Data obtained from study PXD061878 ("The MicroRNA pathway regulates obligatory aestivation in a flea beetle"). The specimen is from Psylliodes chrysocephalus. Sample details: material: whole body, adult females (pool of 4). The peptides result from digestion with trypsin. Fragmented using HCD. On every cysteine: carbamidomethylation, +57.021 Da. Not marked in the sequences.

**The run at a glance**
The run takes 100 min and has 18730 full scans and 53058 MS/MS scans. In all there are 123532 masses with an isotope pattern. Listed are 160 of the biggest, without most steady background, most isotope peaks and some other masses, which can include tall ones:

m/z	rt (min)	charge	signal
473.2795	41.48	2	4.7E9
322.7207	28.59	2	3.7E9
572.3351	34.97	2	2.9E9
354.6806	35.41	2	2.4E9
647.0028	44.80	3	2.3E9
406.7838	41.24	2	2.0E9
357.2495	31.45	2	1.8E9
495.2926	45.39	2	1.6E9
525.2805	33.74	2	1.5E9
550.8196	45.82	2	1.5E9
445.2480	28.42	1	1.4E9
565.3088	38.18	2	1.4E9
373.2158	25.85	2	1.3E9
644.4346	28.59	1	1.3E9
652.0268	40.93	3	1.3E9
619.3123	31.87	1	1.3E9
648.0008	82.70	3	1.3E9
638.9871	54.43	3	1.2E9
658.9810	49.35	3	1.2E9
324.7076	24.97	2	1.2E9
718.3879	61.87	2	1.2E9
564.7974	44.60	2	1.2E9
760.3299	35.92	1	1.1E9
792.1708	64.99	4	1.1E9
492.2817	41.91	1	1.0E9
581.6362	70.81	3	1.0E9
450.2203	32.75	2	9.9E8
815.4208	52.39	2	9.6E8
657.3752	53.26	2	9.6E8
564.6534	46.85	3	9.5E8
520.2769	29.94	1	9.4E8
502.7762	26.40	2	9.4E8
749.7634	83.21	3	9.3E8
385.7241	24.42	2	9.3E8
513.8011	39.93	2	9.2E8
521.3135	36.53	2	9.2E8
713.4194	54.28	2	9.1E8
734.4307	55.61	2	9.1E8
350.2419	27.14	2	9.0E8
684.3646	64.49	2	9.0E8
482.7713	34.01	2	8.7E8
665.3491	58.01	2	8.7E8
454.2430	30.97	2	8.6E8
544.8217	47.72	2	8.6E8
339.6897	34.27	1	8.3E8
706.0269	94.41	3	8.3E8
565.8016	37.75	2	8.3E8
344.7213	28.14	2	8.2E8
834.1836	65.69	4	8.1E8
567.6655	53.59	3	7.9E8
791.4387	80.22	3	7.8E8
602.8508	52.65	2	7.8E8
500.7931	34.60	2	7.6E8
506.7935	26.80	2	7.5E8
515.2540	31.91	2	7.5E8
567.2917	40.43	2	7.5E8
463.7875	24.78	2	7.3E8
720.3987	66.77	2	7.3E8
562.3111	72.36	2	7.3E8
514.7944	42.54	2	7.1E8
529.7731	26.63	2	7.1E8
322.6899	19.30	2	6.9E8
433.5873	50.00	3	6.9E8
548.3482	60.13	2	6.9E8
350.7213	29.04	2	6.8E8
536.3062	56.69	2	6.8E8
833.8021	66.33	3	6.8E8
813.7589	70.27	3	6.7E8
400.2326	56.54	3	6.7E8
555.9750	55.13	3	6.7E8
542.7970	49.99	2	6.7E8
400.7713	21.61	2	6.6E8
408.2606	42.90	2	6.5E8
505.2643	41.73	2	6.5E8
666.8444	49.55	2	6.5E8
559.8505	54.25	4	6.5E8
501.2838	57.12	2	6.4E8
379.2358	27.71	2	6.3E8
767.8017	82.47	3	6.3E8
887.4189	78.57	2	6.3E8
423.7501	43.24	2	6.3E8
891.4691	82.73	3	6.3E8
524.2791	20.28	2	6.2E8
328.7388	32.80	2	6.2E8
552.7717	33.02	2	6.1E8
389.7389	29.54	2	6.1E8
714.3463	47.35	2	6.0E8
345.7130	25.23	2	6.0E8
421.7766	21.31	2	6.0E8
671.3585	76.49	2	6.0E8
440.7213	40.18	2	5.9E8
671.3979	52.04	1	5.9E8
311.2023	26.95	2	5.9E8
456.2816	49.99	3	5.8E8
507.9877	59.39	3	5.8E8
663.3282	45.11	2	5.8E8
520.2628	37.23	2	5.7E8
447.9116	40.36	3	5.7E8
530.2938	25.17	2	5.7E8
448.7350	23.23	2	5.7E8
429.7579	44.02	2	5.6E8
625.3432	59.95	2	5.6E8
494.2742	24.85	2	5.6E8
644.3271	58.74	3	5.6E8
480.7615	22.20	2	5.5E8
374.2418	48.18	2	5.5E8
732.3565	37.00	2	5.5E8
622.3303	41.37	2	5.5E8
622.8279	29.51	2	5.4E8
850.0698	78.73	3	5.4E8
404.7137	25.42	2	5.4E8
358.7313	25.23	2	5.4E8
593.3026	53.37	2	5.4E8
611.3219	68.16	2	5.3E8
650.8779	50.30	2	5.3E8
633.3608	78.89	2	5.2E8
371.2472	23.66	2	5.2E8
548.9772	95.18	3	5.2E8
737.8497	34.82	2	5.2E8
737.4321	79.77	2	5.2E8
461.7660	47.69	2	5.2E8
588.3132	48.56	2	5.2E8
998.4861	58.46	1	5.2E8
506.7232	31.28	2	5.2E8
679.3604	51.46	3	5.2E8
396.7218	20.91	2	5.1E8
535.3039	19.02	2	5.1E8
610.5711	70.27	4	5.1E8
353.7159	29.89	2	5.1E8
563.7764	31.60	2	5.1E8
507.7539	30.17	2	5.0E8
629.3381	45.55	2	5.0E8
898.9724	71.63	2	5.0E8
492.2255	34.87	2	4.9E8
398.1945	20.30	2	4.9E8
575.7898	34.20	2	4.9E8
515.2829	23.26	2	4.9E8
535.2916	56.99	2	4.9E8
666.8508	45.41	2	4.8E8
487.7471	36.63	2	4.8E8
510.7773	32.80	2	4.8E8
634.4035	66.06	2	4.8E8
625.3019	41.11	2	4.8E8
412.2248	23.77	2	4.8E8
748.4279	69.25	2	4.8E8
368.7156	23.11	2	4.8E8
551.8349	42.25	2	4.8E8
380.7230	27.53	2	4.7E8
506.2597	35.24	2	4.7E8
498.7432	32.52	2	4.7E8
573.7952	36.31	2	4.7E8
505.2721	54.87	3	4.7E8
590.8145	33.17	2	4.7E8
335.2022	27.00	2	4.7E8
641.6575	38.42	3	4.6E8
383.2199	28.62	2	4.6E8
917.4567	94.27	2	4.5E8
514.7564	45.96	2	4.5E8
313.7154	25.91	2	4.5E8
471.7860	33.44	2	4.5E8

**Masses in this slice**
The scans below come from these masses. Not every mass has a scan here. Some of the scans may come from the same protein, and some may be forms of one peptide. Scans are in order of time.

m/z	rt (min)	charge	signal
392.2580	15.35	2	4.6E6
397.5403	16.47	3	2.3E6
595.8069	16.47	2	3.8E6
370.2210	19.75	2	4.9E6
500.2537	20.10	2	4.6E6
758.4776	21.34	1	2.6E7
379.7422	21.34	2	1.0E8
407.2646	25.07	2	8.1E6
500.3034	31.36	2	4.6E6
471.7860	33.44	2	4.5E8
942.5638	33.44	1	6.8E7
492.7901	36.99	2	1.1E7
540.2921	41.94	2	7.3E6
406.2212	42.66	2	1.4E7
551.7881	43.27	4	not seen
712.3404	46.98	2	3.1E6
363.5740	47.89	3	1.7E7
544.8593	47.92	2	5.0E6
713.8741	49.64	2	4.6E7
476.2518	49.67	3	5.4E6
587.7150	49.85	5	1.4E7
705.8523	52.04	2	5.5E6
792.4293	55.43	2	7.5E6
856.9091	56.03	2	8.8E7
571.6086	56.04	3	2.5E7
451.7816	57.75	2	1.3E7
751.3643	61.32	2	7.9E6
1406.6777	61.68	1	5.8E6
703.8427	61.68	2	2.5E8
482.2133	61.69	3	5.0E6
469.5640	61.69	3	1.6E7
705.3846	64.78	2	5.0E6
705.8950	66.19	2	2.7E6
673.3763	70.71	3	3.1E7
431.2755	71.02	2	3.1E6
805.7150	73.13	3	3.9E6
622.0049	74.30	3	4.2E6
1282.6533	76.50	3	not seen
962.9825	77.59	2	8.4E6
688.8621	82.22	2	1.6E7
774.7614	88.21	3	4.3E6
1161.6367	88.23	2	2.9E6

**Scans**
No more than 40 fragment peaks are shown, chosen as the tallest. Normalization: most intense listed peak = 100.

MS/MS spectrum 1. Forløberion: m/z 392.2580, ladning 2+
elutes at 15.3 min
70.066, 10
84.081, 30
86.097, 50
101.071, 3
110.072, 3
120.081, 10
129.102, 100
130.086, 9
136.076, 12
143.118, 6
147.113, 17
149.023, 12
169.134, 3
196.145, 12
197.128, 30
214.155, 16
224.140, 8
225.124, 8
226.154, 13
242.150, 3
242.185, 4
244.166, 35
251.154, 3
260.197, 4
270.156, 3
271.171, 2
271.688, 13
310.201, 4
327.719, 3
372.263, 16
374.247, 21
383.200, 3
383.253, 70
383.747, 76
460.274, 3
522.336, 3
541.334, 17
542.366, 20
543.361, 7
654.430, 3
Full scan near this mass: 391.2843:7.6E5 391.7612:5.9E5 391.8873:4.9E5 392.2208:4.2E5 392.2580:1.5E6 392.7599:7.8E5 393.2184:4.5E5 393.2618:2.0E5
What each peak is: {"y1 +K": 147.113, "y2 +L": 260.197, "y5 +PSP": 541.334, "y5++": 271.171, "b2 +KI": 242.185, "y1-H2O": 129.102, "y1-NH3": 130.086, "immonium P": 70.066, "immonium K-NH3": 84.081, "immonium L/I": 86.097}
Ranking:
  KIPSPLK isolated at M+1	55%
  QLGLKPK	10%
Another sequence also explains some of the peaks.
From: PIPK domain-containing protein (PSYICH_LOCUS3270, A0A9P0CNT2), if the peptide is right

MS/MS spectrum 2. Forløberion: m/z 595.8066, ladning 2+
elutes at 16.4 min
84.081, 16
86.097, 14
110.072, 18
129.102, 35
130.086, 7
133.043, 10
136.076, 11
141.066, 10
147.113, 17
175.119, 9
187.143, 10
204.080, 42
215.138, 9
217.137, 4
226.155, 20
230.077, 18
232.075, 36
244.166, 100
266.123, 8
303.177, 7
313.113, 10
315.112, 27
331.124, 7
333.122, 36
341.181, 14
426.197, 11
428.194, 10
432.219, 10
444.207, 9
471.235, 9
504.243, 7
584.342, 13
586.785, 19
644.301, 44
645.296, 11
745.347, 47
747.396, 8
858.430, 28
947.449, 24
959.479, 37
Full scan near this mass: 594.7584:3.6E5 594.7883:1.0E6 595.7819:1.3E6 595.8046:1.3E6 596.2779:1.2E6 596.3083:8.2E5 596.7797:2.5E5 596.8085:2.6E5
What each peak is: {"y1 +K": 147.113, "y2 +P": 244.166, "y5 +PKD": 584.342, "y6 +Y": 747.396, "b2 +ND": 230.077, "b3 +T": 331.124, "b4 +L": 444.207, "b8": 947.449, "y1-H2O": 129.102, "y1-NH3": 130.086, "y2-H2O": 226.155, "y3-H2O": 341.181, "b3-H2O": 313.113, "b4-H2O": 426.197, "internal-YPKD": 504.243, "immonium K-NH3": 84.081, "immonium L/I": 86.097, "immonium Y": 136.076}
Ranking:
  NDTLYPKDPK	99%
From: GST N-terminal domain-containing protein (PSYICH_LOCUS7967, A0A9P0CZ38)
Probably co-isolated: CATITPDEQR (2+), giving y1 175.119, b2 232.075, y2 303.177, b3 333.122, y3 432.219, y5 644.301, y6 745.347, y7 858.430, y8 959.479

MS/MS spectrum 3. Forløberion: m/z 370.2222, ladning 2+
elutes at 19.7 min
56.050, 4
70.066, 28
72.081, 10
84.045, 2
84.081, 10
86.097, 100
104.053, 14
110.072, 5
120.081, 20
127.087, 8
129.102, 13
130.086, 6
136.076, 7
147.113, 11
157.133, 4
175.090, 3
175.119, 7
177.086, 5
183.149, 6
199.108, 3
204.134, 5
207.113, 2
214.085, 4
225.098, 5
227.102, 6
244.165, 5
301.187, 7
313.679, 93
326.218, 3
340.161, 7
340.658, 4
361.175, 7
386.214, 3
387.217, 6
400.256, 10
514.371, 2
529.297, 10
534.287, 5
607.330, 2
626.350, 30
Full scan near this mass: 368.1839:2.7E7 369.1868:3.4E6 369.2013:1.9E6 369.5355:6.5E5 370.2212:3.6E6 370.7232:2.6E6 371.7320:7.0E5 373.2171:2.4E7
What each peak is: {"y1 +K": 147.113, "y2 +P": 244.165, "y3 +G": 301.187, "y4 +V": 400.256, "y5 +E": 529.297, "y6 +P": 626.350, "y6++": 313.679, "y1-H2O": 129.102, "y1-NH3": 130.086, "a2": 183.149, "internal-PE-CO": 199.108, "internal-PE": 227.102, "immonium P": 70.066, "immonium V": 72.081, "immonium E-H2O": 84.045, "immonium K-NH3": 84.081, "immonium L/I": 86.097}
Ranking:
  LPEVGPK	99%
From: Peptidase M16C associated domain-containing protein (PSYICH_LOCUS8755, A0A9P0CYU9)

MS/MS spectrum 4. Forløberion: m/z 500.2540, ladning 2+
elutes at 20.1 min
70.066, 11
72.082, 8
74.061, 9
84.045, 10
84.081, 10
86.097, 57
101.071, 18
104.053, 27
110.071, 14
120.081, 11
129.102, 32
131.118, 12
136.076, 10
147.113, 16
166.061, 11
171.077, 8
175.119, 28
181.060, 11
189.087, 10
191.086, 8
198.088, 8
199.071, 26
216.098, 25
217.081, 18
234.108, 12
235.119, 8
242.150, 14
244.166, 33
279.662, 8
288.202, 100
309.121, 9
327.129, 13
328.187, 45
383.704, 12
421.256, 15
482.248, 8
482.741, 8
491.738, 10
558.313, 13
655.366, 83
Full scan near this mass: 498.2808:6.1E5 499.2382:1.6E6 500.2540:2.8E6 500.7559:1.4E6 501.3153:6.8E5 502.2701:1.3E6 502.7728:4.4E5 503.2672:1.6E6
What each peak is: -
Ranking: no reliable match

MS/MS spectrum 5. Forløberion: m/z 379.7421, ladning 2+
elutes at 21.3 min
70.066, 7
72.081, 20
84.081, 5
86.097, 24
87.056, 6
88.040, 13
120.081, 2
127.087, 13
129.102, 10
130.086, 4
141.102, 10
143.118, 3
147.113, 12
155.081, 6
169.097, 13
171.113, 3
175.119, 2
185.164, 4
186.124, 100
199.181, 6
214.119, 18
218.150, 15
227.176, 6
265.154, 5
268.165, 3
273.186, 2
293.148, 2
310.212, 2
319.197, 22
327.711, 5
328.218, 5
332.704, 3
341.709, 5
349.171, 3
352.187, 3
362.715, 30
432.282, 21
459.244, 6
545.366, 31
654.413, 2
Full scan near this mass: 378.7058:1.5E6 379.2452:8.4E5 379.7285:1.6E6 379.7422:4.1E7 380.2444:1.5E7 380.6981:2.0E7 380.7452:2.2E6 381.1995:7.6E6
What each peak is: {"y1 +K": 147.113, "y2 +A": 218.150, "y3 +T": 319.197, "y4 +L": 432.282, "y5 +L": 545.366, "y5++": 273.186, "b2 +NV": 214.119, "y1-H2O": 129.102, "y1-NH3": 130.086, "a1": 87.056, "a2": 186.124, "internal-LL-CO": 199.181, "internal-LL": 227.176, "immonium V": 72.081, "immonium K-NH3": 84.081, "immonium L/I": 86.097}
Ranking:
  NVLLTAK	95%
From: GST N-terminal domain-containing protein (PSYICH_LOCUS7967, A0A9P0CZ38)

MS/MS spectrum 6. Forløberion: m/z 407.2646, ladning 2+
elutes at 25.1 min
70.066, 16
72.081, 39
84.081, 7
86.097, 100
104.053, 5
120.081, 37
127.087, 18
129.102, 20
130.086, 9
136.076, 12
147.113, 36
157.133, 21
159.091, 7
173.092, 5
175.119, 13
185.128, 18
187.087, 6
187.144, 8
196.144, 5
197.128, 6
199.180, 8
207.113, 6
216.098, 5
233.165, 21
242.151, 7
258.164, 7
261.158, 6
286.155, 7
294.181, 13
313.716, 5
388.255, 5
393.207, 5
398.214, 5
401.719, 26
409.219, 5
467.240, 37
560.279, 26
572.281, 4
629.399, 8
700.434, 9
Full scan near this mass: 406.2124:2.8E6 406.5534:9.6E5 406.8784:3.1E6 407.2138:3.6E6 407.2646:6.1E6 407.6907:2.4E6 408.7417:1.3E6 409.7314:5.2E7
What each peak is: {"y1 +K": 147.113, "y3 +IQ": 388.255, "y5 +LQ": 629.399, "y6 +A": 700.434, "b2 +IA": 185.128, "y1-H2O": 129.102, "y1-NH3": 130.086, "a2": 157.133, "immonium K-NH3": 84.081, "immonium L/I": 86.097}
Ranking:
  IALQIQK	98%
From: Peptidase M16C associated domain-containing protein (PSYICH_LOCUS8755, A0A9P0CYU9)

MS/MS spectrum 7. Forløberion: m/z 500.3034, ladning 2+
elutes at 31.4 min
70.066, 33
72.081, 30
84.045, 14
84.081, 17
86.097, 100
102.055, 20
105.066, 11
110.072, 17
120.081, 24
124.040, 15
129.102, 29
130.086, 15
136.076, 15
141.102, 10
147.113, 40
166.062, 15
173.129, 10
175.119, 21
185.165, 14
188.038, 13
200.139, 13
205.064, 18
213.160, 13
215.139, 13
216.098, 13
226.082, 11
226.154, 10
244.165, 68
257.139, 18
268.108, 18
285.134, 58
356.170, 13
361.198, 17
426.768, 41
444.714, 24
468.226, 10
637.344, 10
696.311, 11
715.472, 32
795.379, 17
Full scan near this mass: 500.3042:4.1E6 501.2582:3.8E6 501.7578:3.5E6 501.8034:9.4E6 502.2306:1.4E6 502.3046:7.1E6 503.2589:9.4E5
What each peak is: {"y1 +K": 147.113, "y7": 715.472, "y8++ +H": 426.768, "b2 +FH": 285.134, "b3 +A": 356.170, "y1-H2O": 129.102, "y1-NH3": 130.086, "a2": 257.139, "immonium K-NH3": 84.081, "immonium L/I": 86.097, "immonium H": 110.072, "immonium F": 120.081}
Ranking:
  FHAISIALK	75%
From: CHK kinase-like domain-containing protein (PSYICH_LOCUS3344, A0A9P0G9L1), if the peptide is right

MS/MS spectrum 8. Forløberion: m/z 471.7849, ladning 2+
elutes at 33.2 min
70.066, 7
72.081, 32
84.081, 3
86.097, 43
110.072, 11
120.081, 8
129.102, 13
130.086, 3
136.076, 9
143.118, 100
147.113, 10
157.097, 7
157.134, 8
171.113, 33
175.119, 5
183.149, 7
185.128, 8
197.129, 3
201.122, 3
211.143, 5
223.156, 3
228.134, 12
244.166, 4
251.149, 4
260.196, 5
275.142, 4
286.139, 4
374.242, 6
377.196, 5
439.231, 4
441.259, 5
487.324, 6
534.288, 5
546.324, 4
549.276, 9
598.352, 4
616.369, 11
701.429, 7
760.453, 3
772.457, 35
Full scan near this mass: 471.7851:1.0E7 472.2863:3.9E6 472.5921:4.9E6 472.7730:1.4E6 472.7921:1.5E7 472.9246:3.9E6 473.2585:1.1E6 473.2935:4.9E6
What each peak is: {"y1 +K": 147.113, "y2 +L": 260.196, "y3 +N": 374.242, "y4 +L": 487.324, "y4++": 244.166, "y5 +E": 616.369, "y7 +GV": 772.457, "b2 +AV": 171.113, "b3 +G": 228.134, "y1-H2O": 129.102, "y1-NH3": 130.086, "y5-H2O": 598.352, "a2": 143.118, "internal-VG": 157.097, "internal-GVE": 286.139, "immonium V": 72.081, "immonium K-NH3": 84.081, "immonium L/I": 86.097}
Ranking:
  AVGVELNLK	99%
From: GST N-terminal domain-containing protein (PSYICH_LOCUS7967, A0A9P0CZ38)

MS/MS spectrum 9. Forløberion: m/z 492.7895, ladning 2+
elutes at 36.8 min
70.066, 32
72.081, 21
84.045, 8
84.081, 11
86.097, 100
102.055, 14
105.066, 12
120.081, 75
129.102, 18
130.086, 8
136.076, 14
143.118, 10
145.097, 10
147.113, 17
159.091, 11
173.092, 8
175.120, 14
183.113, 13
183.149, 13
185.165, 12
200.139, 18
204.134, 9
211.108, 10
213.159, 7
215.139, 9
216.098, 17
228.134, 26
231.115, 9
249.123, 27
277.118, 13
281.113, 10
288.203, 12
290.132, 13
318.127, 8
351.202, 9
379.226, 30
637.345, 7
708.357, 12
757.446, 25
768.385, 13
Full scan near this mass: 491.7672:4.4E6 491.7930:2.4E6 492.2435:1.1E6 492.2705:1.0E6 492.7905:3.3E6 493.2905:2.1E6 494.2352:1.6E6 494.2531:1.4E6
What each peak is: {"y1 +K": 147.113, "y7": 757.446, "y7++": 379.226, "b2 +IN": 228.134, "y1-H2O": 129.102, "y1-NH3": 130.086, "b2-NH3": 211.108, "a2": 200.139, "immonium P": 70.066, "immonium K-NH3": 84.081, "immonium L/I": 86.097}
Ranking:
  INPLTDIAK	85%
From: Peptidase M16C associated domain-containing protein (PSYICH_LOCUS8755, A0A9P0CYU9)

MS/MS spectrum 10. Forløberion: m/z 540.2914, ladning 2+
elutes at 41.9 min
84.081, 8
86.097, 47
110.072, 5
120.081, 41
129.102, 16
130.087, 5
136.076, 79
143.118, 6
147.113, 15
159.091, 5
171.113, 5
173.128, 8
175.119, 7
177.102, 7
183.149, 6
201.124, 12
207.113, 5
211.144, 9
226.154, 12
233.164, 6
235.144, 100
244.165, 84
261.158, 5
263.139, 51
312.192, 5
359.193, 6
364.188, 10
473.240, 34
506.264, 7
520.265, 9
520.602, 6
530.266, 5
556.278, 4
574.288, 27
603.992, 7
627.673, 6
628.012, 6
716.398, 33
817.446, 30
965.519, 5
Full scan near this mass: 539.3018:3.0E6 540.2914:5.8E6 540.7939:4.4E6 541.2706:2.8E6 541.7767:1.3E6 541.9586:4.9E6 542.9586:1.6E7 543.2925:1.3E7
What each peak is: {"y1 +K": 147.113, "y2 +P": 244.165, "y3 +D": 359.193, "y4 +F": 506.264, "y6 +PL": 716.398, "y7 +T": 817.446, "b2 +YV": 263.139, "b3 +T": 364.188, "y1-H2O": 129.102, "y1-NH3": 130.087, "y2-H2O": 226.154, "a2": 235.144, "internal-VT-CO": 173.128, "internal-PL-CO": 183.149, "internal-VT": 201.124, "internal-PL": 211.144, "internal-LF-CO": 233.164, "internal-LF": 261.158, "internal-TPL": 312.192, "internal-PLFD": 473.240, "immonium K-NH3": 84.081, "immonium L/I": 86.097, "immonium F": 120.081, "immonium Y": 136.076}
Ranking:
  YVTPLFDPK	99%
From: Peptidase M16C associated domain-containing protein (PSYICH_LOCUS8755, A0A9P0CYU9)

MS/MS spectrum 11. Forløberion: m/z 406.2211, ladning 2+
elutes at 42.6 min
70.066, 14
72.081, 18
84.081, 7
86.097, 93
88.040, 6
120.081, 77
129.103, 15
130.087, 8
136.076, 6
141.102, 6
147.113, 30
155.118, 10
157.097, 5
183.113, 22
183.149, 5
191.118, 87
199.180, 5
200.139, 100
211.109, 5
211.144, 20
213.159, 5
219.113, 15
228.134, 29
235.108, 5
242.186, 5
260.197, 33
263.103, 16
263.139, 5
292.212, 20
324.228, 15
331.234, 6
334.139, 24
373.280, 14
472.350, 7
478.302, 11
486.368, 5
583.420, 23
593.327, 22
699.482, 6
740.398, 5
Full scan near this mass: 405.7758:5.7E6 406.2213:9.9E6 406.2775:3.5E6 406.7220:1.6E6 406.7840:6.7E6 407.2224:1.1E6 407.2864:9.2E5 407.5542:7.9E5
What each peak is: {"y1 +K": 147.113, "y2 +L": 260.197, "y3 +A": 331.234, "y4 +F": 478.302, "y5 +D": 593.327, "y6 +F": 740.398, "b2 +AF": 219.113, "b3 +D": 334.139, "y1-H2O": 129.103, "y1-NH3": 130.087, "y2-H2O": 242.186, "a2": 191.118, "internal-FD-CO": 235.108, "internal-FD": 263.103, "immonium K-NH3": 84.081, "immonium L/I": 86.097, "immonium D": 88.040, "immonium F": 120.081}
Ranking:
  AFDFALK	99%
From: Cytochrome c oxidase assembly factor 7 homolog (PSYICH_LOCUS3536, A0A9P0G6V5)

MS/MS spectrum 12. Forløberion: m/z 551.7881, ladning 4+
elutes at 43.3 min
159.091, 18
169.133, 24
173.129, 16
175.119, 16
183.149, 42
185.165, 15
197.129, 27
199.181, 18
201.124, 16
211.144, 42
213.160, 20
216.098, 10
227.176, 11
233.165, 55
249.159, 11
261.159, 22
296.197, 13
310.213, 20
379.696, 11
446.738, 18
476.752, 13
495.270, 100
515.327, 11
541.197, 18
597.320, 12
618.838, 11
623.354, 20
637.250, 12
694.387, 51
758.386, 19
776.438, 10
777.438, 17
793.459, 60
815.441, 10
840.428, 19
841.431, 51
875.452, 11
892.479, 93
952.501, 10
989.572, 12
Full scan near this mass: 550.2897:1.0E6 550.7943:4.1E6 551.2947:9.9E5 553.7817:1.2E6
What each peak is: {"y1 +R": 175.119, "y4 +INI": 515.327, "y7 +NAD": 815.441, "y8 +H": 952.501, "y8++": 476.752, "y10++ +LQ": 597.320, "b5": 541.197, "b6-NH3": 637.250}
Ranking:
  SHNDSIAATLLQHNADINIR isolated at M+1	75%
From: BTB domain-containing protein (PSYICH_LOCUS1087, A0A9P0G7F1), if the peptide is right

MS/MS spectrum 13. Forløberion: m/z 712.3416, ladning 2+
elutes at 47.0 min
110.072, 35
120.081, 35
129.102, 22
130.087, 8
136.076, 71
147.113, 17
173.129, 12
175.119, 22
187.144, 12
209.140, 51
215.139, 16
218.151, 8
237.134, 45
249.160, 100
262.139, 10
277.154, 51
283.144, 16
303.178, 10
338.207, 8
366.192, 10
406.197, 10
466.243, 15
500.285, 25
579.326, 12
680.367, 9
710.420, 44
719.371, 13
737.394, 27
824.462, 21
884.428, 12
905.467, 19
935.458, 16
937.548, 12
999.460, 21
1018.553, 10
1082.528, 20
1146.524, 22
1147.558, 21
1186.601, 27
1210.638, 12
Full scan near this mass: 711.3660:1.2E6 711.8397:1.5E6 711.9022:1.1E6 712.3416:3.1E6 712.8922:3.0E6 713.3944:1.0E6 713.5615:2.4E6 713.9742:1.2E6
What each peak is: {"y1 +R": 175.119, "y2 +Q": 303.178, "y3 +Y": 466.243, "y4 +L": 579.326, "y5 +T": 680.367, "y6 +G": 737.394, "y7 +M[Oxidation]": 884.428, "y8 +D": 999.460, "y9 +F": 1146.524, "b2 +LY": 277.154, "y8-CH4SO": 935.458, "y9-CH4SO": 1082.528, "a2": 249.160, "internal-TL-CO": 187.144, "internal-TL": 215.139, "immonium F": 120.081, "immonium Y": 136.076}
Ranking:
  LYFDM[Oxidation]GTLYQR isolated at M+1	99%
From: GST N-terminal domain-containing protein (PSYICH_LOCUS7967, A0A9P0CZ38)

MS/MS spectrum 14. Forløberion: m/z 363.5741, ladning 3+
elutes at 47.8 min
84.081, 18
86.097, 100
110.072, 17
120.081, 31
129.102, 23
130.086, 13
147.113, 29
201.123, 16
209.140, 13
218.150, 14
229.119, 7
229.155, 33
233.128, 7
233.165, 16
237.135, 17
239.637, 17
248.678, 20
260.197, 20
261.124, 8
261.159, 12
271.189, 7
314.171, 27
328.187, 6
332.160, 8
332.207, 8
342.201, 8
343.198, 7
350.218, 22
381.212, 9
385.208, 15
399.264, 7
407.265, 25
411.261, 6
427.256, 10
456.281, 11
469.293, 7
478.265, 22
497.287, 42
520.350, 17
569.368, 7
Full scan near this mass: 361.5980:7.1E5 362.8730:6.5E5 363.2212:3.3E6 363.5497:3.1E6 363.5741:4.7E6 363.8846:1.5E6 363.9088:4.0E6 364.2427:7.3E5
What each peak is: {"y1 +K": 147.113, "y2 +L": 260.197, "y3 +F": 407.265, "y4 +I": 520.350, "b3 +VKD": 343.198, "b4 +I": 456.281, "b5 +L": 569.368, "y1-H2O": 129.102, "y1-NH3": 130.086, "internal-DIL": 342.201, "immonium K-NH3": 84.081, "immonium L/I": 86.097, "immonium F": 120.081}
Ranking:
  VKDILIFLK	99%
From: CHK kinase-like domain-containing protein (PSYICH_LOCUS3344, A0A9P0G9L1)
Probably co-isolated: VVDLLAPYAK (3+), giving y2 218.150, b3 314.171, y3 381.212, b4 427.256, y4 478.265

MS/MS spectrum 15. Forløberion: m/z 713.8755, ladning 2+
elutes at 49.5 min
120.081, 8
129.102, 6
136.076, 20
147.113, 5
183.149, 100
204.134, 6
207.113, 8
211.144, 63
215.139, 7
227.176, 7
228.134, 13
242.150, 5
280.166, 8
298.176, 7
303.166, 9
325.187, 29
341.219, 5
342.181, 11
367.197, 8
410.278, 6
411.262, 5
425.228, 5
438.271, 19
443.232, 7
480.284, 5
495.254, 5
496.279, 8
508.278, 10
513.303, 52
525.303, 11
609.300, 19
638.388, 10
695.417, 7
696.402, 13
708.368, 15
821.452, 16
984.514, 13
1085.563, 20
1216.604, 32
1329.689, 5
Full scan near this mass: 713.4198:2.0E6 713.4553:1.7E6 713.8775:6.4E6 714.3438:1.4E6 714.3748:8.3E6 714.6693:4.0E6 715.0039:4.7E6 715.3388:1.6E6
What each peak is: {"y1 +K": 147.113, "y2 +G": 204.134, "y3 +Y": 367.197, "y4 +Q": 495.254, "y5 +N": 609.300, "y6 +V": 708.368, "y7 +L": 821.452, "y8 +Y": 984.514, "y9 +T": 1085.563, "y10 +M": 1216.604, "y11 +I": 1329.689, "b2 +PI": 211.144, "b3 +M": 342.181, "b4 +T": 443.232, "y1-H2O": 129.102, "a2": 183.149, "immonium Y": 136.076}
Ranking:
  PIMTYLVNQYGK	99%
From: GST N-terminal domain-containing protein (PSYICH_LOCUS7967, A0A9P0CZ38)

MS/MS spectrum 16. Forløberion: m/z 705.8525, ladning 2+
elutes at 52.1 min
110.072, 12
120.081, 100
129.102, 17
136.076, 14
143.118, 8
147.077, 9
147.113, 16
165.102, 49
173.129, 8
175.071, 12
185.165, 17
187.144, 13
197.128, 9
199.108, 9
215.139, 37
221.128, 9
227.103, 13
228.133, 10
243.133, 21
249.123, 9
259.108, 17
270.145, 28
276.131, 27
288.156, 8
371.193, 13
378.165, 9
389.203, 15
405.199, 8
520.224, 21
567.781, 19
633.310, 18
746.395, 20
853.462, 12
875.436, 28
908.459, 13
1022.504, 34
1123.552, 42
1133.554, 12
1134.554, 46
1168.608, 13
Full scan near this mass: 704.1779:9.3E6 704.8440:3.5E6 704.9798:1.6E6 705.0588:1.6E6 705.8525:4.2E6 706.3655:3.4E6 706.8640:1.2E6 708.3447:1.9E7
What each peak is: {"y1 +K": 147.113, "y3 +EE": 405.199, "y4 +D": 520.224, "y5 +I": 633.310, "y6 +I": 746.395, "y7 +E": 875.436, "y8 +F": 1022.504, "y9 +T": 1123.552, "b2 +SS": 175.071, "b3 +I": 288.156, "b4 +T": 389.203, "y1-H2O": 129.102, "b3-H2O": 270.145, "b4-H2O": 371.193, "a2": 147.077, "internal-IT-CO": 187.144, "internal-IT-H2O": 197.128, "internal-IT": 215.139, "internal-TF-CO": 221.128, "internal-EI": 243.133, "internal-TF": 249.123, "internal-TFE": 378.165, "immonium F": 120.081}
Ranking:
  SSITFEIIDEEK	99%
From: Peptidase M16C associated domain-containing protein (PSYICH_LOCUS8755, A0A9P0CYU9)

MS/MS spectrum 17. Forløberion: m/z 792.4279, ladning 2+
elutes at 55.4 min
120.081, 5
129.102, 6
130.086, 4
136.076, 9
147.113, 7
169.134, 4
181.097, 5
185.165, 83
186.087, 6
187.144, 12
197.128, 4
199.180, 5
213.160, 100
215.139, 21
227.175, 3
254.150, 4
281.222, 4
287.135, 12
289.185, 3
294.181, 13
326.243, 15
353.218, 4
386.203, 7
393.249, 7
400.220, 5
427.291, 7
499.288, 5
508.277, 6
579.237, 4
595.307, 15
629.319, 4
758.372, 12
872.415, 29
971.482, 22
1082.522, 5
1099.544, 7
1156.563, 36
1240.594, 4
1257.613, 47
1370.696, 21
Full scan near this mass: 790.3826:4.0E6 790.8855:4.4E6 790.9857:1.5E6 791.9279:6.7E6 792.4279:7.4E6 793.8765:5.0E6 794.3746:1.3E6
What each peak is: {"y1 +K": 147.113, "y2 +F": 294.181, "y3 +V": 393.249, "y4 +D": 508.277, "y5 +S": 595.307, "y6 +Y": 758.372, "y7 +N": 872.415, "y8 +V": 971.482, "y9 +Q": 1099.544, "y10 +G": 1156.563, "y11 +T": 1257.613, "y12 +I": 1370.696, "b2 +VI": 213.160, "b3 +I": 326.243, "b4 +T": 427.291, "y1-H2O": 129.102, "y1-NH3": 130.086, "y9-NH3": 1082.522, "y11-NH3": 1240.594, "a2": 185.165, "internal-GQ": 186.087, "internal-IT-CO": 187.144, "internal-IT-H2O": 197.128, "internal-II-CO": 199.180, "internal-IT": 215.139, "internal-II": 227.175, "internal-TGQ": 287.135, "internal-TGQV": 386.203, "internal-ITGQ": 400.220, "immonium F": 120.081, "immonium Y": 136.076}
Ranking:
  VIITGQVNYSDVFK isolated at M+1	99%
From: Peptidase M16C associated domain-containing protein (PSYICH_LOCUS8755, A0A9P0CYU9)

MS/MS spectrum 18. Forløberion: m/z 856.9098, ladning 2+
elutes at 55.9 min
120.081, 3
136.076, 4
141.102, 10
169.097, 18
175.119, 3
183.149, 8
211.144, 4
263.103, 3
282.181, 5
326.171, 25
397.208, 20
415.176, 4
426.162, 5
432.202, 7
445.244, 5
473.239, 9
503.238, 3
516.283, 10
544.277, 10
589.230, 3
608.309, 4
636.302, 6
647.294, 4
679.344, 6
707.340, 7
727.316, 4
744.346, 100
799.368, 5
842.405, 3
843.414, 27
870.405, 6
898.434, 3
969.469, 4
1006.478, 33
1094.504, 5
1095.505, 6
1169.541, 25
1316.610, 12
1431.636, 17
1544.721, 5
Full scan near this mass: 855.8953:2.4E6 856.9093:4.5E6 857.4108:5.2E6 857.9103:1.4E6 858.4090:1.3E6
What each peak is: {"y1 +R": 175.119, "y3 +PC": 432.202, "y4 +A": 503.238, "y6 +GS": 647.294, "y7 +P": 744.346, "y8 +V": 843.414, "y9 +Y": 1006.478, "y10 +Y": 1169.541, "y11 +F": 1316.610, "y12 +D": 1431.636, "y13 +I": 1544.721, "b2 +AP": 169.097, "b3 +I": 282.181, "b4 +D": 397.208, "b5 +F": 544.277, "b6 +Y": 707.340, "b7 +Y": 870.405, "b8 +V": 969.469, "y3-NH3": 415.176, "y7-NH3": 727.316, "a2": 141.102, "a5": 516.283, "a6": 679.344, "a7": 842.405, "internal-PI-CO": 183.149, "internal-PI": 211.144, "internal-DF": 263.103, "internal-PID": 326.171, "internal-PIDF": 473.239, "internal-DFYY": 589.230, "internal-PIDFY": 636.302, "internal-PIDFYY": 799.368, "immonium F": 120.081, "immonium Y": 136.076}
Ranking:
  APIDFYYVPGSAPCR	99%
From: GST N-terminal domain-containing protein (PSYICH_LOCUS7967, A0A9P0CZ38)

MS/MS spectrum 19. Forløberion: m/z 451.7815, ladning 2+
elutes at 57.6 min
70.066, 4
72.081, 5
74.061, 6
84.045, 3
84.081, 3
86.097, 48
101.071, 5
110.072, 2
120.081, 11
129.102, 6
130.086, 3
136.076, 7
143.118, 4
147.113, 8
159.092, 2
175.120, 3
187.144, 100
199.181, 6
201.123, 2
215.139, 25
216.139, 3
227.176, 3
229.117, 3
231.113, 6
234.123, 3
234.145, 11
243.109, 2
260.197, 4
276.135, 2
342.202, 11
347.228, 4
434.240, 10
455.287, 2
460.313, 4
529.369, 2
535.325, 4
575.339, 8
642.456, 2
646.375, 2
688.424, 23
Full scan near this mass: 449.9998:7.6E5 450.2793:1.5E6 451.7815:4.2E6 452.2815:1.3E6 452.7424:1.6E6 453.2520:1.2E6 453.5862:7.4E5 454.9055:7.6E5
What each peak is: {"y1 +K": 147.113, "y2 +S": 234.145, "y3 +I": 347.228, "y4 +L": 460.313, "y5 +D": 575.339, "y6 +L": 688.424, "b2 +TL": 215.139, "y1-H2O": 129.102, "y1-NH3": 130.086, "a1": 74.061, "a2": 187.144, "internal-LL-CO": 199.181, "internal-IS": 201.123, "internal-LL": 227.176, "internal-LD": 229.117, "internal-LLD": 342.202, "internal-LLDL": 455.287, "immonium K-NH3": 84.081, "immonium L/I": 86.097}
Ranking:
  TLLDLISK	99%
From: Peptidase M16C associated domain-containing protein (PSYICH_LOCUS8755, A0A9P0CYU9)

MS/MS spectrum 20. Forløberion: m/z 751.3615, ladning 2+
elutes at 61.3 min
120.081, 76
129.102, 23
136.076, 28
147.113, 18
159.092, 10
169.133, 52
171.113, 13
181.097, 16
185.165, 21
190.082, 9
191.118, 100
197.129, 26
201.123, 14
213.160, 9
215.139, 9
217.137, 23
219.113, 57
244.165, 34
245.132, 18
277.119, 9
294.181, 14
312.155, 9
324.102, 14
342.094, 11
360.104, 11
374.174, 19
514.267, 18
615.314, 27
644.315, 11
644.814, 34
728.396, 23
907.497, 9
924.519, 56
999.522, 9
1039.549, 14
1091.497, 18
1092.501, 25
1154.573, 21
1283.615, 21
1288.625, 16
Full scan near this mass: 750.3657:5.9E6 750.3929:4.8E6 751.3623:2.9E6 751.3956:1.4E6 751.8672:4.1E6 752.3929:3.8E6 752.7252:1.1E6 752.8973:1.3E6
What each peak is: {"y1 +K": 147.113, "y2 +F": 294.181, "y4 +GY": 514.267, "y5 +T": 615.314, "y6 +L": 728.396, "y8 +PV": 924.519, "y9 +D": 1039.549, "y10 +D": 1154.573, "y11 +E": 1283.615, "b2 +AF": 219.113, "y1-H2O": 129.102, "y8-NH3": 907.497, "a2": 191.118, "internal-PV-CO": 169.133, "internal-VL-CO": 185.165, "internal-PV": 197.129, "internal-VL": 213.160, "internal-LT": 215.139, "internal-FE": 277.119, "internal-DPV": 312.155, "internal-EDD-H2O": 342.094, "internal-EDD": 360.104, "immonium F": 120.081, "immonium Y": 136.076}
Ranking:
  AFEDDPVLTGYFK	99%
From: CHK kinase-like domain-containing protein (PSYICH_LOCUS3344, A0A9P0G9L1)

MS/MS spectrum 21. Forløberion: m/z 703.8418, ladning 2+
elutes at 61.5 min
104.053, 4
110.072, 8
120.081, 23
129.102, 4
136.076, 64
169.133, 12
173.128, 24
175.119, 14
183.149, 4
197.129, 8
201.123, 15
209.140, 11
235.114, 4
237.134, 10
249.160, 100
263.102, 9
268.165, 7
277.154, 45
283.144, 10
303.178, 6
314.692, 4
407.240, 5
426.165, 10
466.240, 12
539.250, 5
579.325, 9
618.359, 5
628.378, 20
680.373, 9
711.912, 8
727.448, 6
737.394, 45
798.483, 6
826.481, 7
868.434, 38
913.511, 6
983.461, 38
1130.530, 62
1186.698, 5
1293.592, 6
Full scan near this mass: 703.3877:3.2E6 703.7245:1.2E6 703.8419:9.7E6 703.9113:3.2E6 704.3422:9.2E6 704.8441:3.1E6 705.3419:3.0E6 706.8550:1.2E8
What each peak is: {"y1 +R": 175.119, "y2 +Q": 303.178, "y3 +Y": 466.240, "y4 +L": 579.325, "y5 +T": 680.373, "y6 +G": 737.394, "y7 +M": 868.434, "y8 +D": 983.461, "y9 +F": 1130.530, "y10 +Y": 1293.592, "b2 +LY": 277.154, "b4 +FD": 539.250, "a2": 249.160, "internal-FD": 263.102, "internal-YFD": 426.165, "immonium M": 104.053, "immonium F": 120.081, "immonium Y": 136.076}
Ranking:
  LYFDMGTLYQR	99%
From: GST N-terminal domain-containing protein (PSYICH_LOCUS7967, A0A9P0CZ38)

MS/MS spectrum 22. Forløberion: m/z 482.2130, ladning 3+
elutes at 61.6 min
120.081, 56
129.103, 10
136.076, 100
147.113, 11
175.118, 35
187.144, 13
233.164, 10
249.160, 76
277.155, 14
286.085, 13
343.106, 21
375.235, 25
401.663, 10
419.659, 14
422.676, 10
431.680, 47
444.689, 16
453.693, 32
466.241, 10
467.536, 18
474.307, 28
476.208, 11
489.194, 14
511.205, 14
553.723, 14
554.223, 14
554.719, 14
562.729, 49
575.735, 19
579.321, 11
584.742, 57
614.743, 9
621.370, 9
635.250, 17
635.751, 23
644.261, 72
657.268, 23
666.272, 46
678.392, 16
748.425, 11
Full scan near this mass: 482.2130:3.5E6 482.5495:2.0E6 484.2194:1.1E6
Relative to scan 21, this peptide measures about 37.95 Da heavier. The peaks in common include that scan's b2, y1, y3 and y4.
What each peak is: {"y1 +R": 175.118, "y3 +YQ": 466.241, "y4 +L": 579.321, "y8++": 511.205, "y9++ +F": 584.742, "y10++ +Y": 666.272, "b2 +LY": 277.155, "y9-H2O++": 575.735, "y10-H2O++": 657.268, "a2": 249.160, "prec-H2O+++": 476.208, "immonium F": 120.081, "immonium Y": 136.076}
Ranking:
  LYFDMGTLYQR, carrying a calcium ion in place of two protons (+37.947 Da) at an undetermined site	90%
From: GST N-terminal domain-containing protein (PSYICH_LOCUS7967, A0A9P0CZ38)

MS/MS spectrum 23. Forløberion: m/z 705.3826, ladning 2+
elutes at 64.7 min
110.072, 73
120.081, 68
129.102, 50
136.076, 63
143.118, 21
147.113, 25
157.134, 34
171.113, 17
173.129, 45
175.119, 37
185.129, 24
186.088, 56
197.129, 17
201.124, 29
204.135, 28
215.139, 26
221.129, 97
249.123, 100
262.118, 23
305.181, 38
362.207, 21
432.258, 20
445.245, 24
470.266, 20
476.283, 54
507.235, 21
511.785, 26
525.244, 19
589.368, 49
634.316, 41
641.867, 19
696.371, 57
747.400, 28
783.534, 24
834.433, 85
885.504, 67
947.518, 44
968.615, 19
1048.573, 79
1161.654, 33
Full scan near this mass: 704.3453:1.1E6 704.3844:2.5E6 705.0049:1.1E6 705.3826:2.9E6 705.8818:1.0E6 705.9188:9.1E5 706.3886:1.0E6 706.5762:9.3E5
What each peak is: {"y1 +R": 175.119, "y4 +VAS": 432.258, "y6 +SD": 634.316, "y7 +L": 747.400, "y8 +S": 834.433, "y9 +L": 947.518, "y10 +T": 1048.573, "y11 +L": 1161.654, "b2 +TF": 249.123, "b3 +L": 362.207, "b4-H2O": 445.245, "a2": 221.129, "internal-VA-CO": 143.118, "internal-VA": 171.113, "internal-LS-CO": 173.129, "internal-LT-H2O": 197.129, "internal-LS": 201.124, "internal-LT": 215.139, "immonium F": 120.081}
Ranking:
  TFLTLSLSDVASR	99%
From: COP9 signalosome complex subunit 3 (PSYICH_LOCUS15043, A0A9P0GLD7)

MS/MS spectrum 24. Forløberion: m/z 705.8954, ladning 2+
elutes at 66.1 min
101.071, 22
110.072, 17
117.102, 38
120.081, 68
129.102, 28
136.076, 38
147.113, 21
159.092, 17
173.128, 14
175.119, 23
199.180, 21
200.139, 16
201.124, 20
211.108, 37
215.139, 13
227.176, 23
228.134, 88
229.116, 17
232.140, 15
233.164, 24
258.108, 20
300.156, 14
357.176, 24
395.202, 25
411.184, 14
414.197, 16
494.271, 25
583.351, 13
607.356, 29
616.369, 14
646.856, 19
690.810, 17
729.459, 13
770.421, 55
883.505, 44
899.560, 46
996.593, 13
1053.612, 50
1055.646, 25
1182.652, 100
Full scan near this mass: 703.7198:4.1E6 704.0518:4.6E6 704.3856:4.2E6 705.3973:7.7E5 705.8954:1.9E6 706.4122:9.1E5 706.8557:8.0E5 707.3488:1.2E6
What each peak is: {"y1 +R": 175.119, "y2 +G": 232.140, "y3 +Y": 395.202, "y4 +V": 494.271, "y5 +L": 607.356, "y6 +Y": 770.421, "y7 +L": 883.505, "y8 +L": 996.593, "y9 +G": 1053.612, "y10 +E": 1182.652, "b2 +VQ": 228.134, "b3 +E": 357.176, "b4 +G": 414.197, "y11-H2O++": 646.856, "b2-NH3": 211.108, "a2": 200.139, "internal-LL-CO": 199.180, "internal-LL": 227.176, "internal-QE": 258.108, "internal-EGL": 300.156, "immonium Q": 101.071, "immonium Y": 136.076}
Ranking:
  VQEGLLYLVYGR isolated at M+1	99%
From: Peptidase M16C associated domain-containing protein (PSYICH_LOCUS8755, A0A9P0CYU9)

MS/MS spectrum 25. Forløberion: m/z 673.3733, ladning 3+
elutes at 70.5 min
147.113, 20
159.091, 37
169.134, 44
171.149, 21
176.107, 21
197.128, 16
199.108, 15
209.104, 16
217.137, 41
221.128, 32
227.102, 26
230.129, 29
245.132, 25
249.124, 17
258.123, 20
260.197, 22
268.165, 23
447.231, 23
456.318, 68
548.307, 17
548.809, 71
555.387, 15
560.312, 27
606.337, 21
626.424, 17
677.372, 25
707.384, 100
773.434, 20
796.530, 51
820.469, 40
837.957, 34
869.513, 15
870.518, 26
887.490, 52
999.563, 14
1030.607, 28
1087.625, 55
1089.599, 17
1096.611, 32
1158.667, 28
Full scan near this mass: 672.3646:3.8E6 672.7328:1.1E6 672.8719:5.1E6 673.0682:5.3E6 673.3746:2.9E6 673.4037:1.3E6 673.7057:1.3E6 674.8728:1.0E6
What each peak is: {"y1 +K": 147.113, "y14++": 773.434, "y15++ +E": 837.957, "y16++ +V": 887.490, "b2 +LM": 245.132, "a2": 217.137}
Ranking:
  LMVEIFRPDGDLLLSTAK	60%
From: P-type domain-containing protein (PSYICH_LOCUS4834, A0A9P0GBM6), if the peptide is right
Probably co-isolated: WAGPLIFITGNR (2+), giving b2 258.123, y4 447.231, y5 560.312, y6 707.384, y7 820.469, b9 999.563, y9 1030.607, y10 1087.625, y11 1158.667

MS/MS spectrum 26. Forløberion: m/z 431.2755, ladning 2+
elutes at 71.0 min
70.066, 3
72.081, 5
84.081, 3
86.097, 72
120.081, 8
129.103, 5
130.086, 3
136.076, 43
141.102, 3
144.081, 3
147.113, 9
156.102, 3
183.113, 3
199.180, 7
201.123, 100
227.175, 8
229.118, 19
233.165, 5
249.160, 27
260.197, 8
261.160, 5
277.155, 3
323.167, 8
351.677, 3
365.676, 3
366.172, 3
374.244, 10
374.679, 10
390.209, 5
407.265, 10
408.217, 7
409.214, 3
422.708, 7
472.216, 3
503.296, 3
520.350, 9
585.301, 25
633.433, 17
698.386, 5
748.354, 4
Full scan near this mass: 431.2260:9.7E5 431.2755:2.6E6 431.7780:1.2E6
Compared with scan 14, the neutral mass is about 227.16 Da lighter. Shared peaks include scan 14's y1, y2, y3 and y4. Shifted by that mass: scan 14's b4 to 229.118 (b2 here).
What each peak is: {"y1 +K": 147.113, "y2 +L": 260.197, "y3 +F": 407.265, "y4 +I": 520.350, "y5 +L": 633.433, "b2 +DI": 229.118, "y1-H2O": 129.103, "y1-NH3": 130.086, "a2": 201.123, "internal-IL-CO": 199.180, "internal-IL": 227.175, "internal-IF-CO": 233.165, "internal-IF": 261.160, "internal-LIF": 374.244, "immonium K-NH3": 84.081, "immonium L/I": 86.097, "immonium F": 120.081}
Ranking:
  DILIFLK	90%
From: CHK kinase-like domain-containing protein (PSYICH_LOCUS3344, A0A9P0G9L1)

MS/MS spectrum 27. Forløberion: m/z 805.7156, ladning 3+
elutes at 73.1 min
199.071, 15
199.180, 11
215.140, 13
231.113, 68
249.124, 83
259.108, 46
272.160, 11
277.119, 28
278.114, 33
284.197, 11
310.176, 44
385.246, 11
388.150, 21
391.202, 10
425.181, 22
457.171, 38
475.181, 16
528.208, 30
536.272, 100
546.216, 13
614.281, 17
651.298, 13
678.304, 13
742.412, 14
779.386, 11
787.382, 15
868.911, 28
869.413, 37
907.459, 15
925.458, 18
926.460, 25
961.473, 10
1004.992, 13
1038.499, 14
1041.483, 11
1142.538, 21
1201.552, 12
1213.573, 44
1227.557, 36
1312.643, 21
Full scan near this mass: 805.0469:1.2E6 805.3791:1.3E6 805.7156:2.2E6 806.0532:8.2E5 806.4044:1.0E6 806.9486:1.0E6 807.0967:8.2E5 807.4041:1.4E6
What each peak is: {"y2 +YK": 310.176, "y4 +PE": 536.272, "y5 +D": 651.298, "y6 +K": 779.386, "y7 +F": 926.460, "y8 +D": 1041.483, "y9 +T": 1142.538, "y10 +A": 1213.573, "y11 +V": 1312.643, "y13++ +NF": 787.382, "y14++ +Y": 868.911, "y15++ +I": 925.458, "b2 +EF": 277.119, "b2-H2O": 259.108, "b3-H2O": 388.150, "b4-H2O": 475.181, "b5-H2O": 546.216, "a2": 249.124, "internal-SAI": 272.160, "internal-YN": 278.114, "internal-YNF": 425.181, "y14++ isotope": 869.413}
Ranking:
  EFESAIYNFVATDFKDPEYK isolated at M+2	99%
From: CHK kinase-like domain-containing protein (PSYICH_LOCUS3344, A0A9P0G9L1)

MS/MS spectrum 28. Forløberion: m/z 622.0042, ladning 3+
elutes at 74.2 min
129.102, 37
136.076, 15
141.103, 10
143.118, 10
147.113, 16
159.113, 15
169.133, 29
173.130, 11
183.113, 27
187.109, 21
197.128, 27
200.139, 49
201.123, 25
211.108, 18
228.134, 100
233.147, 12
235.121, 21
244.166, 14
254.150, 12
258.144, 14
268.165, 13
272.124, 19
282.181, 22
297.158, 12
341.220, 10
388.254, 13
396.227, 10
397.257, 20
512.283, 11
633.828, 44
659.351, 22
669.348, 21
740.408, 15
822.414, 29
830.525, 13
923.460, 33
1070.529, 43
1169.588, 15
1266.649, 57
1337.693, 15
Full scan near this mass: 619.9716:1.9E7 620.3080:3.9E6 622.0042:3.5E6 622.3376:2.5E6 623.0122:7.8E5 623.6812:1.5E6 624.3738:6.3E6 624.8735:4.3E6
What each peak is: {"y1 +K": 147.113, "y3 +HL": 397.257, "y4 +D": 512.283, "y5 +F": 659.351, "y6 +Y": 822.414, "y7 +T": 923.460, "y8 +F": 1070.529, "y9 +V": 1169.588, "y10 +P": 1266.649, "y10++": 633.828, "y11 +A": 1337.693, "y11++": 669.348, "b2 +IN": 228.134, "b3 +L": 341.220, "y1-H2O": 129.102, "b2-NH3": 211.108, "a2": 200.139, "internal-SV-CO": 159.113, "internal-PV-CO": 169.133, "internal-LS-CO": 173.130, "internal-LS-H2O": 183.113, "internal-SV": 187.109, "internal-PV": 197.128, "internal-LS": 201.123, "internal-SVA": 258.144, "internal-VAP": 268.165, "immonium Y": 136.076}
Ranking:
  INLSVAPVFTYFDHLK	99%
From: Peptidase M16C associated domain-containing protein (PSYICH_LOCUS8755, A0A9P0CYU9)

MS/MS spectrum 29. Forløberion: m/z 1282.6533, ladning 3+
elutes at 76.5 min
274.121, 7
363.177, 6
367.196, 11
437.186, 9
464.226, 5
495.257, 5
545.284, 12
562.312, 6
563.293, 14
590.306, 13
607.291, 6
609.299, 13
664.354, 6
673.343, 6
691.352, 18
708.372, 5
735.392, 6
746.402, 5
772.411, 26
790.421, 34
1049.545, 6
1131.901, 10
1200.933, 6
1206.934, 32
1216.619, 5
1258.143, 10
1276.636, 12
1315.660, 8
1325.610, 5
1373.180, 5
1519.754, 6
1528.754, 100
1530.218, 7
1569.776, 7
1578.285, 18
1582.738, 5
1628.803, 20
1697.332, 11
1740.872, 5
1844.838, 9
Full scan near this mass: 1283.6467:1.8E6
Compared with scan 15, the neutral mass is about 2419.20 Da heavier. The peaks in common include scan 15's y3, y4, y5 and y6.
What each peak is: {"y3 +YGK": 367.196, "y4 +Q": 495.257, "y5 +N": 609.299, "y6 +V": 708.372, "y17++": 1049.545, "y21++": 1258.143, "y23++ +DD": 1373.180, "y26++ +PTI": 1528.754, "y27++ +V": 1578.285, "y28++ +T": 1628.803, "y29++ +H": 1697.332, "y31+++ +PQ": 1206.934, "b5": 590.306, "b6 +T": 691.352, "b7 +V": 790.421, "b11": 1216.619, "b23++": 1315.660, "b27++": 1569.776, "y26-H2O++": 1519.754, "b6-H2O": 673.343, "b7-H2O": 772.411, "a5": 562.312, "prec-H2O+++": 1276.636, "internal-PQH": 363.177, "internal-PQHT": 464.226, "internal-PQHTV": 563.293}
Ranking:
  LNPQHTVPTIDDNGFVLWESRPIMTYLVNQYGK	90%
From: GST N-terminal domain-containing protein (PSYICH_LOCUS7967, A0A9P0CZ38)

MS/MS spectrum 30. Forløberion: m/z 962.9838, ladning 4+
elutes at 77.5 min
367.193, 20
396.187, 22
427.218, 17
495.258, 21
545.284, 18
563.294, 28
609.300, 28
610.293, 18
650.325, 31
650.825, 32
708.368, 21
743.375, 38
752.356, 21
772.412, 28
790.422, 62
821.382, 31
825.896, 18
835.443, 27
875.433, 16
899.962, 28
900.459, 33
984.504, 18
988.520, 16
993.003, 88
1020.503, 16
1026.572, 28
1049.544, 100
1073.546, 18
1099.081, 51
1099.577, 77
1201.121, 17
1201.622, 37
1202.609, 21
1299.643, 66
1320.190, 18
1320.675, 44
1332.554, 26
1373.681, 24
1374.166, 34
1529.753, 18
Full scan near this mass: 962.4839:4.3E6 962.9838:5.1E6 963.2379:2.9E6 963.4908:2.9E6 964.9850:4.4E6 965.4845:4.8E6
What each peak is: {"y3 +YGK": 367.193, "y4 +Q": 495.258, "y5 +N": 609.300, "y6 +V": 708.368, "y8 +YL": 984.504, "y14++": 835.443, "y15++ +E": 899.962, "y16++ +W": 993.003, "y17++ +L": 1049.544, "y18++ +V": 1099.081, "y20++ +GF": 1201.121, "y23++ +DDN[Deamidated]": 1373.681, "b7": 790.422, "b9 +PT": 988.520, "b14++": 752.356, "b15++ +F": 825.896, "b16++ +V": 875.433, "b7-H2O": 772.412, "internal-PTID": 427.218, "internal-PQHTV": 563.294, "y15++ isotope": 900.459, "y18++ isotope": 1099.577, "y20++ isotope": 1201.622}
Ranking:
  LNPQHTVPTIDDN[Deamidated]GFVLWESRPIMTYLVNQYGK isolated at M+2	90%
From: GST N-terminal domain-containing protein (PSYICH_LOCUS7967, A0A9P0CZ38)

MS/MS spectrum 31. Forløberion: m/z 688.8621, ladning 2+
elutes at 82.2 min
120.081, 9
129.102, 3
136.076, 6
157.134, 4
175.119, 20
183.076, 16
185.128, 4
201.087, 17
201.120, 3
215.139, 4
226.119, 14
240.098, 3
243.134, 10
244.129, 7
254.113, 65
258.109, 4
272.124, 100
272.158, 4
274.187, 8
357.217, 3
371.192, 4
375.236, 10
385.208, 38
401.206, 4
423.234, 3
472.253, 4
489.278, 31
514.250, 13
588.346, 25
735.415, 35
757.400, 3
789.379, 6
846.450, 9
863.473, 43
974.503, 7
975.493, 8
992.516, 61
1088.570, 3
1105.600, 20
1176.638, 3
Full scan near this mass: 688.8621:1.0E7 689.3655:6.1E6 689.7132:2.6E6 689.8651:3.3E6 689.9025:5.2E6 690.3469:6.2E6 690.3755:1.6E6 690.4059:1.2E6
What each peak is: {"y1 +R": 175.119, "y2 +V": 274.187, "y3 +T": 375.236, "y4 +N": 489.278, "y5 +V": 588.346, "y6 +F": 735.415, "y7 +Q": 863.473, "y8 +E": 992.516, "y9 +L": 1105.600, "y10 +A": 1176.638, "b2 +[Acetyl]-AS": 201.087, "b3 +A": 272.124, "b4 +L": 385.208, "b5 +E": 514.250, "b7 +QF": 789.379, "y4-NH3": 472.253, "y7-NH3": 846.450, "y7-H2O++": 423.234, "y8-H2O": 974.503, "y8-NH3": 975.493, "y9-NH3": 1088.570, "b2-H2O": 183.076, "b3-H2O": 254.113, "a3": 244.129, "internal-AL-CO": 157.134, "internal-AL": 185.128, "internal-LE-CO": 215.139, "internal-EQ-H2O": 240.098, "internal-LE": 243.134, "internal-EQ": 258.109, "internal-LEQ": 371.192, "internal-SALE": 401.206, "immonium F": 120.081}
Ranking:
  [Acetyl]-ASALEQFVNTVR	99%
From: COP9 signalosome complex subunit 3 (PSYICH_LOCUS15043, A0A9P0GLD7)

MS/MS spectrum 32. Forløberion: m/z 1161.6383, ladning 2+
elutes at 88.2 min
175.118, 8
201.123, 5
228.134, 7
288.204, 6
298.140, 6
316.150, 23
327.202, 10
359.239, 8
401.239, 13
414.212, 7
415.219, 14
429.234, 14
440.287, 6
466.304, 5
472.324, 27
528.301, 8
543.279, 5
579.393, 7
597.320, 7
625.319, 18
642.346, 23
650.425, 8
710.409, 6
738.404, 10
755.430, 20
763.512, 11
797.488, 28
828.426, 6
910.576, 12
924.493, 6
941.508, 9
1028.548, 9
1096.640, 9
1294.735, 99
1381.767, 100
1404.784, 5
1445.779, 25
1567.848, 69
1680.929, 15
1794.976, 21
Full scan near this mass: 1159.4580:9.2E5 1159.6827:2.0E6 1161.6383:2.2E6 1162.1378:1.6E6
What each peak is: {"y1 +R": 175.118, "y2 +L": 288.204, "y3 +A": 359.239, "y4 +L": 472.324, "y7 +PLD": 797.488, "y8 +L": 910.576, "y10 +GE": 1096.640, "y12 +PT": 1294.735, "y13 +S": 1381.767, "y14 +W": 1567.848, "y15 +L": 1680.929, "y16 +N": 1794.976, "b2 +LS": 201.123, "b3 +D": 316.150, "b4 +I": 429.234, "b5 +V": 528.301, "b6 +N": 642.346, "b7 +L": 755.430, "b8 +W": 941.508, "b9 +S": 1028.548, "b3-H2O": 298.140, "b6-NH3": 625.319, "b7-NH3": 738.404, "a4": 401.239, "internal-NL": 228.134, "internal-IVN": 327.202, "internal-NLW": 414.212, "internal-SDIV": 415.219, "internal-IVNL": 440.287}
Ranking:
  LSDIVNLWSPTGELPLDLALR	99%
From: BTB domain-containing protein (PSYICH_LOCUS1087, A0A9P0G7F1)

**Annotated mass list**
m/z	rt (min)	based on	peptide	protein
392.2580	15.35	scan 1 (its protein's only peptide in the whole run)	KIPSPLK isolated at M+1 (uncertain)	PIPK domain-containing protein (A0A9P0CNT2), if the peptide is right (rests on one peptide)
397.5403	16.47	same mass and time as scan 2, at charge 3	NDTLYPKDPK	GST N-terminal domain-containing protein (A0A9P0CZ38)
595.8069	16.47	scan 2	NDTLYPKDPK	GST N-terminal domain-containing protein (A0A9P0CZ38)
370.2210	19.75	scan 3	LPEVGPK	Peptidase M16C associated domain-containing protein (A0A9P0CYU9)
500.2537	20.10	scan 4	unassigned	-
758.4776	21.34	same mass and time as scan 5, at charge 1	NVLLTAK	GST N-terminal domain-containing protein (A0A9P0CZ38)
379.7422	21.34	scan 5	NVLLTAK	GST N-terminal domain-containing protein (A0A9P0CZ38)
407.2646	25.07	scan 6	IALQIQK	Peptidase M16C associated domain-containing protein (A0A9P0CYU9)
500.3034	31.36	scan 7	FHAISIALK (uncertain)	CHK kinase-like domain-containing protein (A0A9P0G9L1), if the peptide is right
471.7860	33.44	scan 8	AVGVELNLK	GST N-terminal domain-containing protein (A0A9P0CZ38)
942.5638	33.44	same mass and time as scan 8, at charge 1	AVGVELNLK	GST N-terminal domain-containing protein (A0A9P0CZ38)
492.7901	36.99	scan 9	INPLTDIAK	Peptidase M16C associated domain-containing protein (A0A9P0CYU9)
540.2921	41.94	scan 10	YVTPLFDPK	Peptidase M16C associated domain-containing protein (A0A9P0CYU9)
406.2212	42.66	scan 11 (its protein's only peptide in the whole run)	AFDFALK	Cytochrome c oxidase assembly factor 7 homolog (A0A9P0G6V5) (rests on one peptide)
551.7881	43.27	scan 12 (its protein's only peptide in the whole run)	SHNDSIAATLLQHNADINIR isolated at M+1 (uncertain)	BTB domain-containing protein (A0A9P0G7F1), if the peptide is right (rests on one peptide)
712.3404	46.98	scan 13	LYFDM[Oxidation]GTLYQR isolated at M+1	GST N-terminal domain-containing protein (A0A9P0CZ38)
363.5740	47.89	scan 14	VKDILIFLK	CHK kinase-like domain-containing protein (A0A9P0G9L1)
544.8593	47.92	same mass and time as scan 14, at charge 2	VKDILIFLK	CHK kinase-like domain-containing protein (A0A9P0G9L1)
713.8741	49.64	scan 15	PIMTYLVNQYGK	GST N-terminal domain-containing protein (A0A9P0CZ38)
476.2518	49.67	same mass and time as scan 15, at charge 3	PIMTYLVNQYGK	GST N-terminal domain-containing protein (A0A9P0CZ38)
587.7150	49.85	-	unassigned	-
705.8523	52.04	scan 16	SSITFEIIDEEK	Peptidase M16C associated domain-containing protein (A0A9P0CYU9)
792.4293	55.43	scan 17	VIITGQVNYSDVFK isolated at M+1	Peptidase M16C associated domain-containing protein (A0A9P0CYU9)
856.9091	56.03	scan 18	APIDFYYVPGSAPCR	GST N-terminal domain-containing protein (A0A9P0CZ38)
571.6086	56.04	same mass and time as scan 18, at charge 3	APIDFYYVPGSAPCR	GST N-terminal domain-containing protein (A0A9P0CZ38)
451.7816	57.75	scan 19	TLLDLISK	Peptidase M16C associated domain-containing protein (A0A9P0CYU9)
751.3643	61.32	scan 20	AFEDDPVLTGYFK	CHK kinase-like domain-containing protein (A0A9P0G9L1)
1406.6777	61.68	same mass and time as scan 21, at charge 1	LYFDMGTLYQR	GST N-terminal domain-containing protein (A0A9P0CZ38)
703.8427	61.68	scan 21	LYFDMGTLYQR	GST N-terminal domain-containing protein (A0A9P0CZ38)
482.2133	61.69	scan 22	LYFDMGTLYQR with a calcium ion in place of two protons (+37.947 Da) (unlocalised)	GST N-terminal domain-containing protein (A0A9P0CZ38)
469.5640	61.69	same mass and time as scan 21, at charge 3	LYFDMGTLYQR	GST N-terminal domain-containing protein (A0A9P0CZ38)
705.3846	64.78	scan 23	TFLTLSLSDVASR	COP9 signalosome complex subunit 3 (A0A9P0GLD7)
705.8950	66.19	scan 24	VQEGLLYLVYGR isolated at M+1	Peptidase M16C associated domain-containing protein (A0A9P0CYU9)
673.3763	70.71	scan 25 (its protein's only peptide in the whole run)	LMVEIFRPDGDLLLSTAK (uncertain)	P-type domain-containing protein (A0A9P0GBM6), if the peptide is right (rests on one peptide)
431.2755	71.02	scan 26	DILIFLK	CHK kinase-like domain-containing protein (A0A9P0G9L1)
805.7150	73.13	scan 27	EFESAIYNFVATDFKDPEYK isolated at M+2	CHK kinase-like domain-containing protein (A0A9P0G9L1)
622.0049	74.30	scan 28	INLSVAPVFTYFDHLK	Peptidase M16C associated domain-containing protein (A0A9P0CYU9)
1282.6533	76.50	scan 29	LNPQHTVPTIDDNGFVLWESRPIMTYLVNQYGK	GST N-terminal domain-containing protein (A0A9P0CZ38)
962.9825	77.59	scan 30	LNPQHTVPTIDDN[Deamidated]GFVLWESRPIMTYLVNQYGK isolated at M+2	GST N-terminal domain-containing protein (A0A9P0CZ38)
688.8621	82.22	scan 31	[Acetyl]-ASALEQFVNTVR	COP9 signalosome complex subunit 3 (A0A9P0GLD7)
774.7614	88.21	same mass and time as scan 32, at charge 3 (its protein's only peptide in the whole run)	LSDIVNLWSPTGELPLDLALR	BTB domain-containing protein (A0A9P0G7F1) (rests on one peptide)
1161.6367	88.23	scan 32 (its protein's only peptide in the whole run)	LSDIVNLWSPTGELPLDLALR	BTB domain-containing protein (A0A9P0G7F1) (rests on one peptide)

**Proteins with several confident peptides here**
- Scans 2, 5, 8, 13, 15, 18, 21, 22, 29 and 30: 7 peptides of GST N-terminal domain-containing protein (PSYICH_LOCUS7967, A0A9P0CZ38). These scans cover residues 2-32, 49-91 and 100-110 of its 156 residues.
- Scans 3, 6, 9, 10, 16, 17, 19, 24 and 28: 9 peptides of Peptidase M16C associated domain-containing protein (PSYICH_LOCUS8755, A0A9P0CYU9). These scans cover residues 224-237, 360-366, 429-437, 482-488, 546-561, 870-881, 915-926, 950-957 and 970-978 of its 1019 residues.
- Scans 14, 20, 26 and 27: 4 peptides of CHK kinase-like domain-containing protein (PSYICH_LOCUS3344, A0A9P0G9L1). These scans cover residues 211-243 and 394-402 of its 409 residues. Scan 7 may belong here too.
- Scans 23 and 31: 2 peptides of COP9 signalosome complex subunit 3 (PSYICH_LOCUS15043, A0A9P0GLD7). These scans cover residues 2-13 and 320-332 of its 429 residues.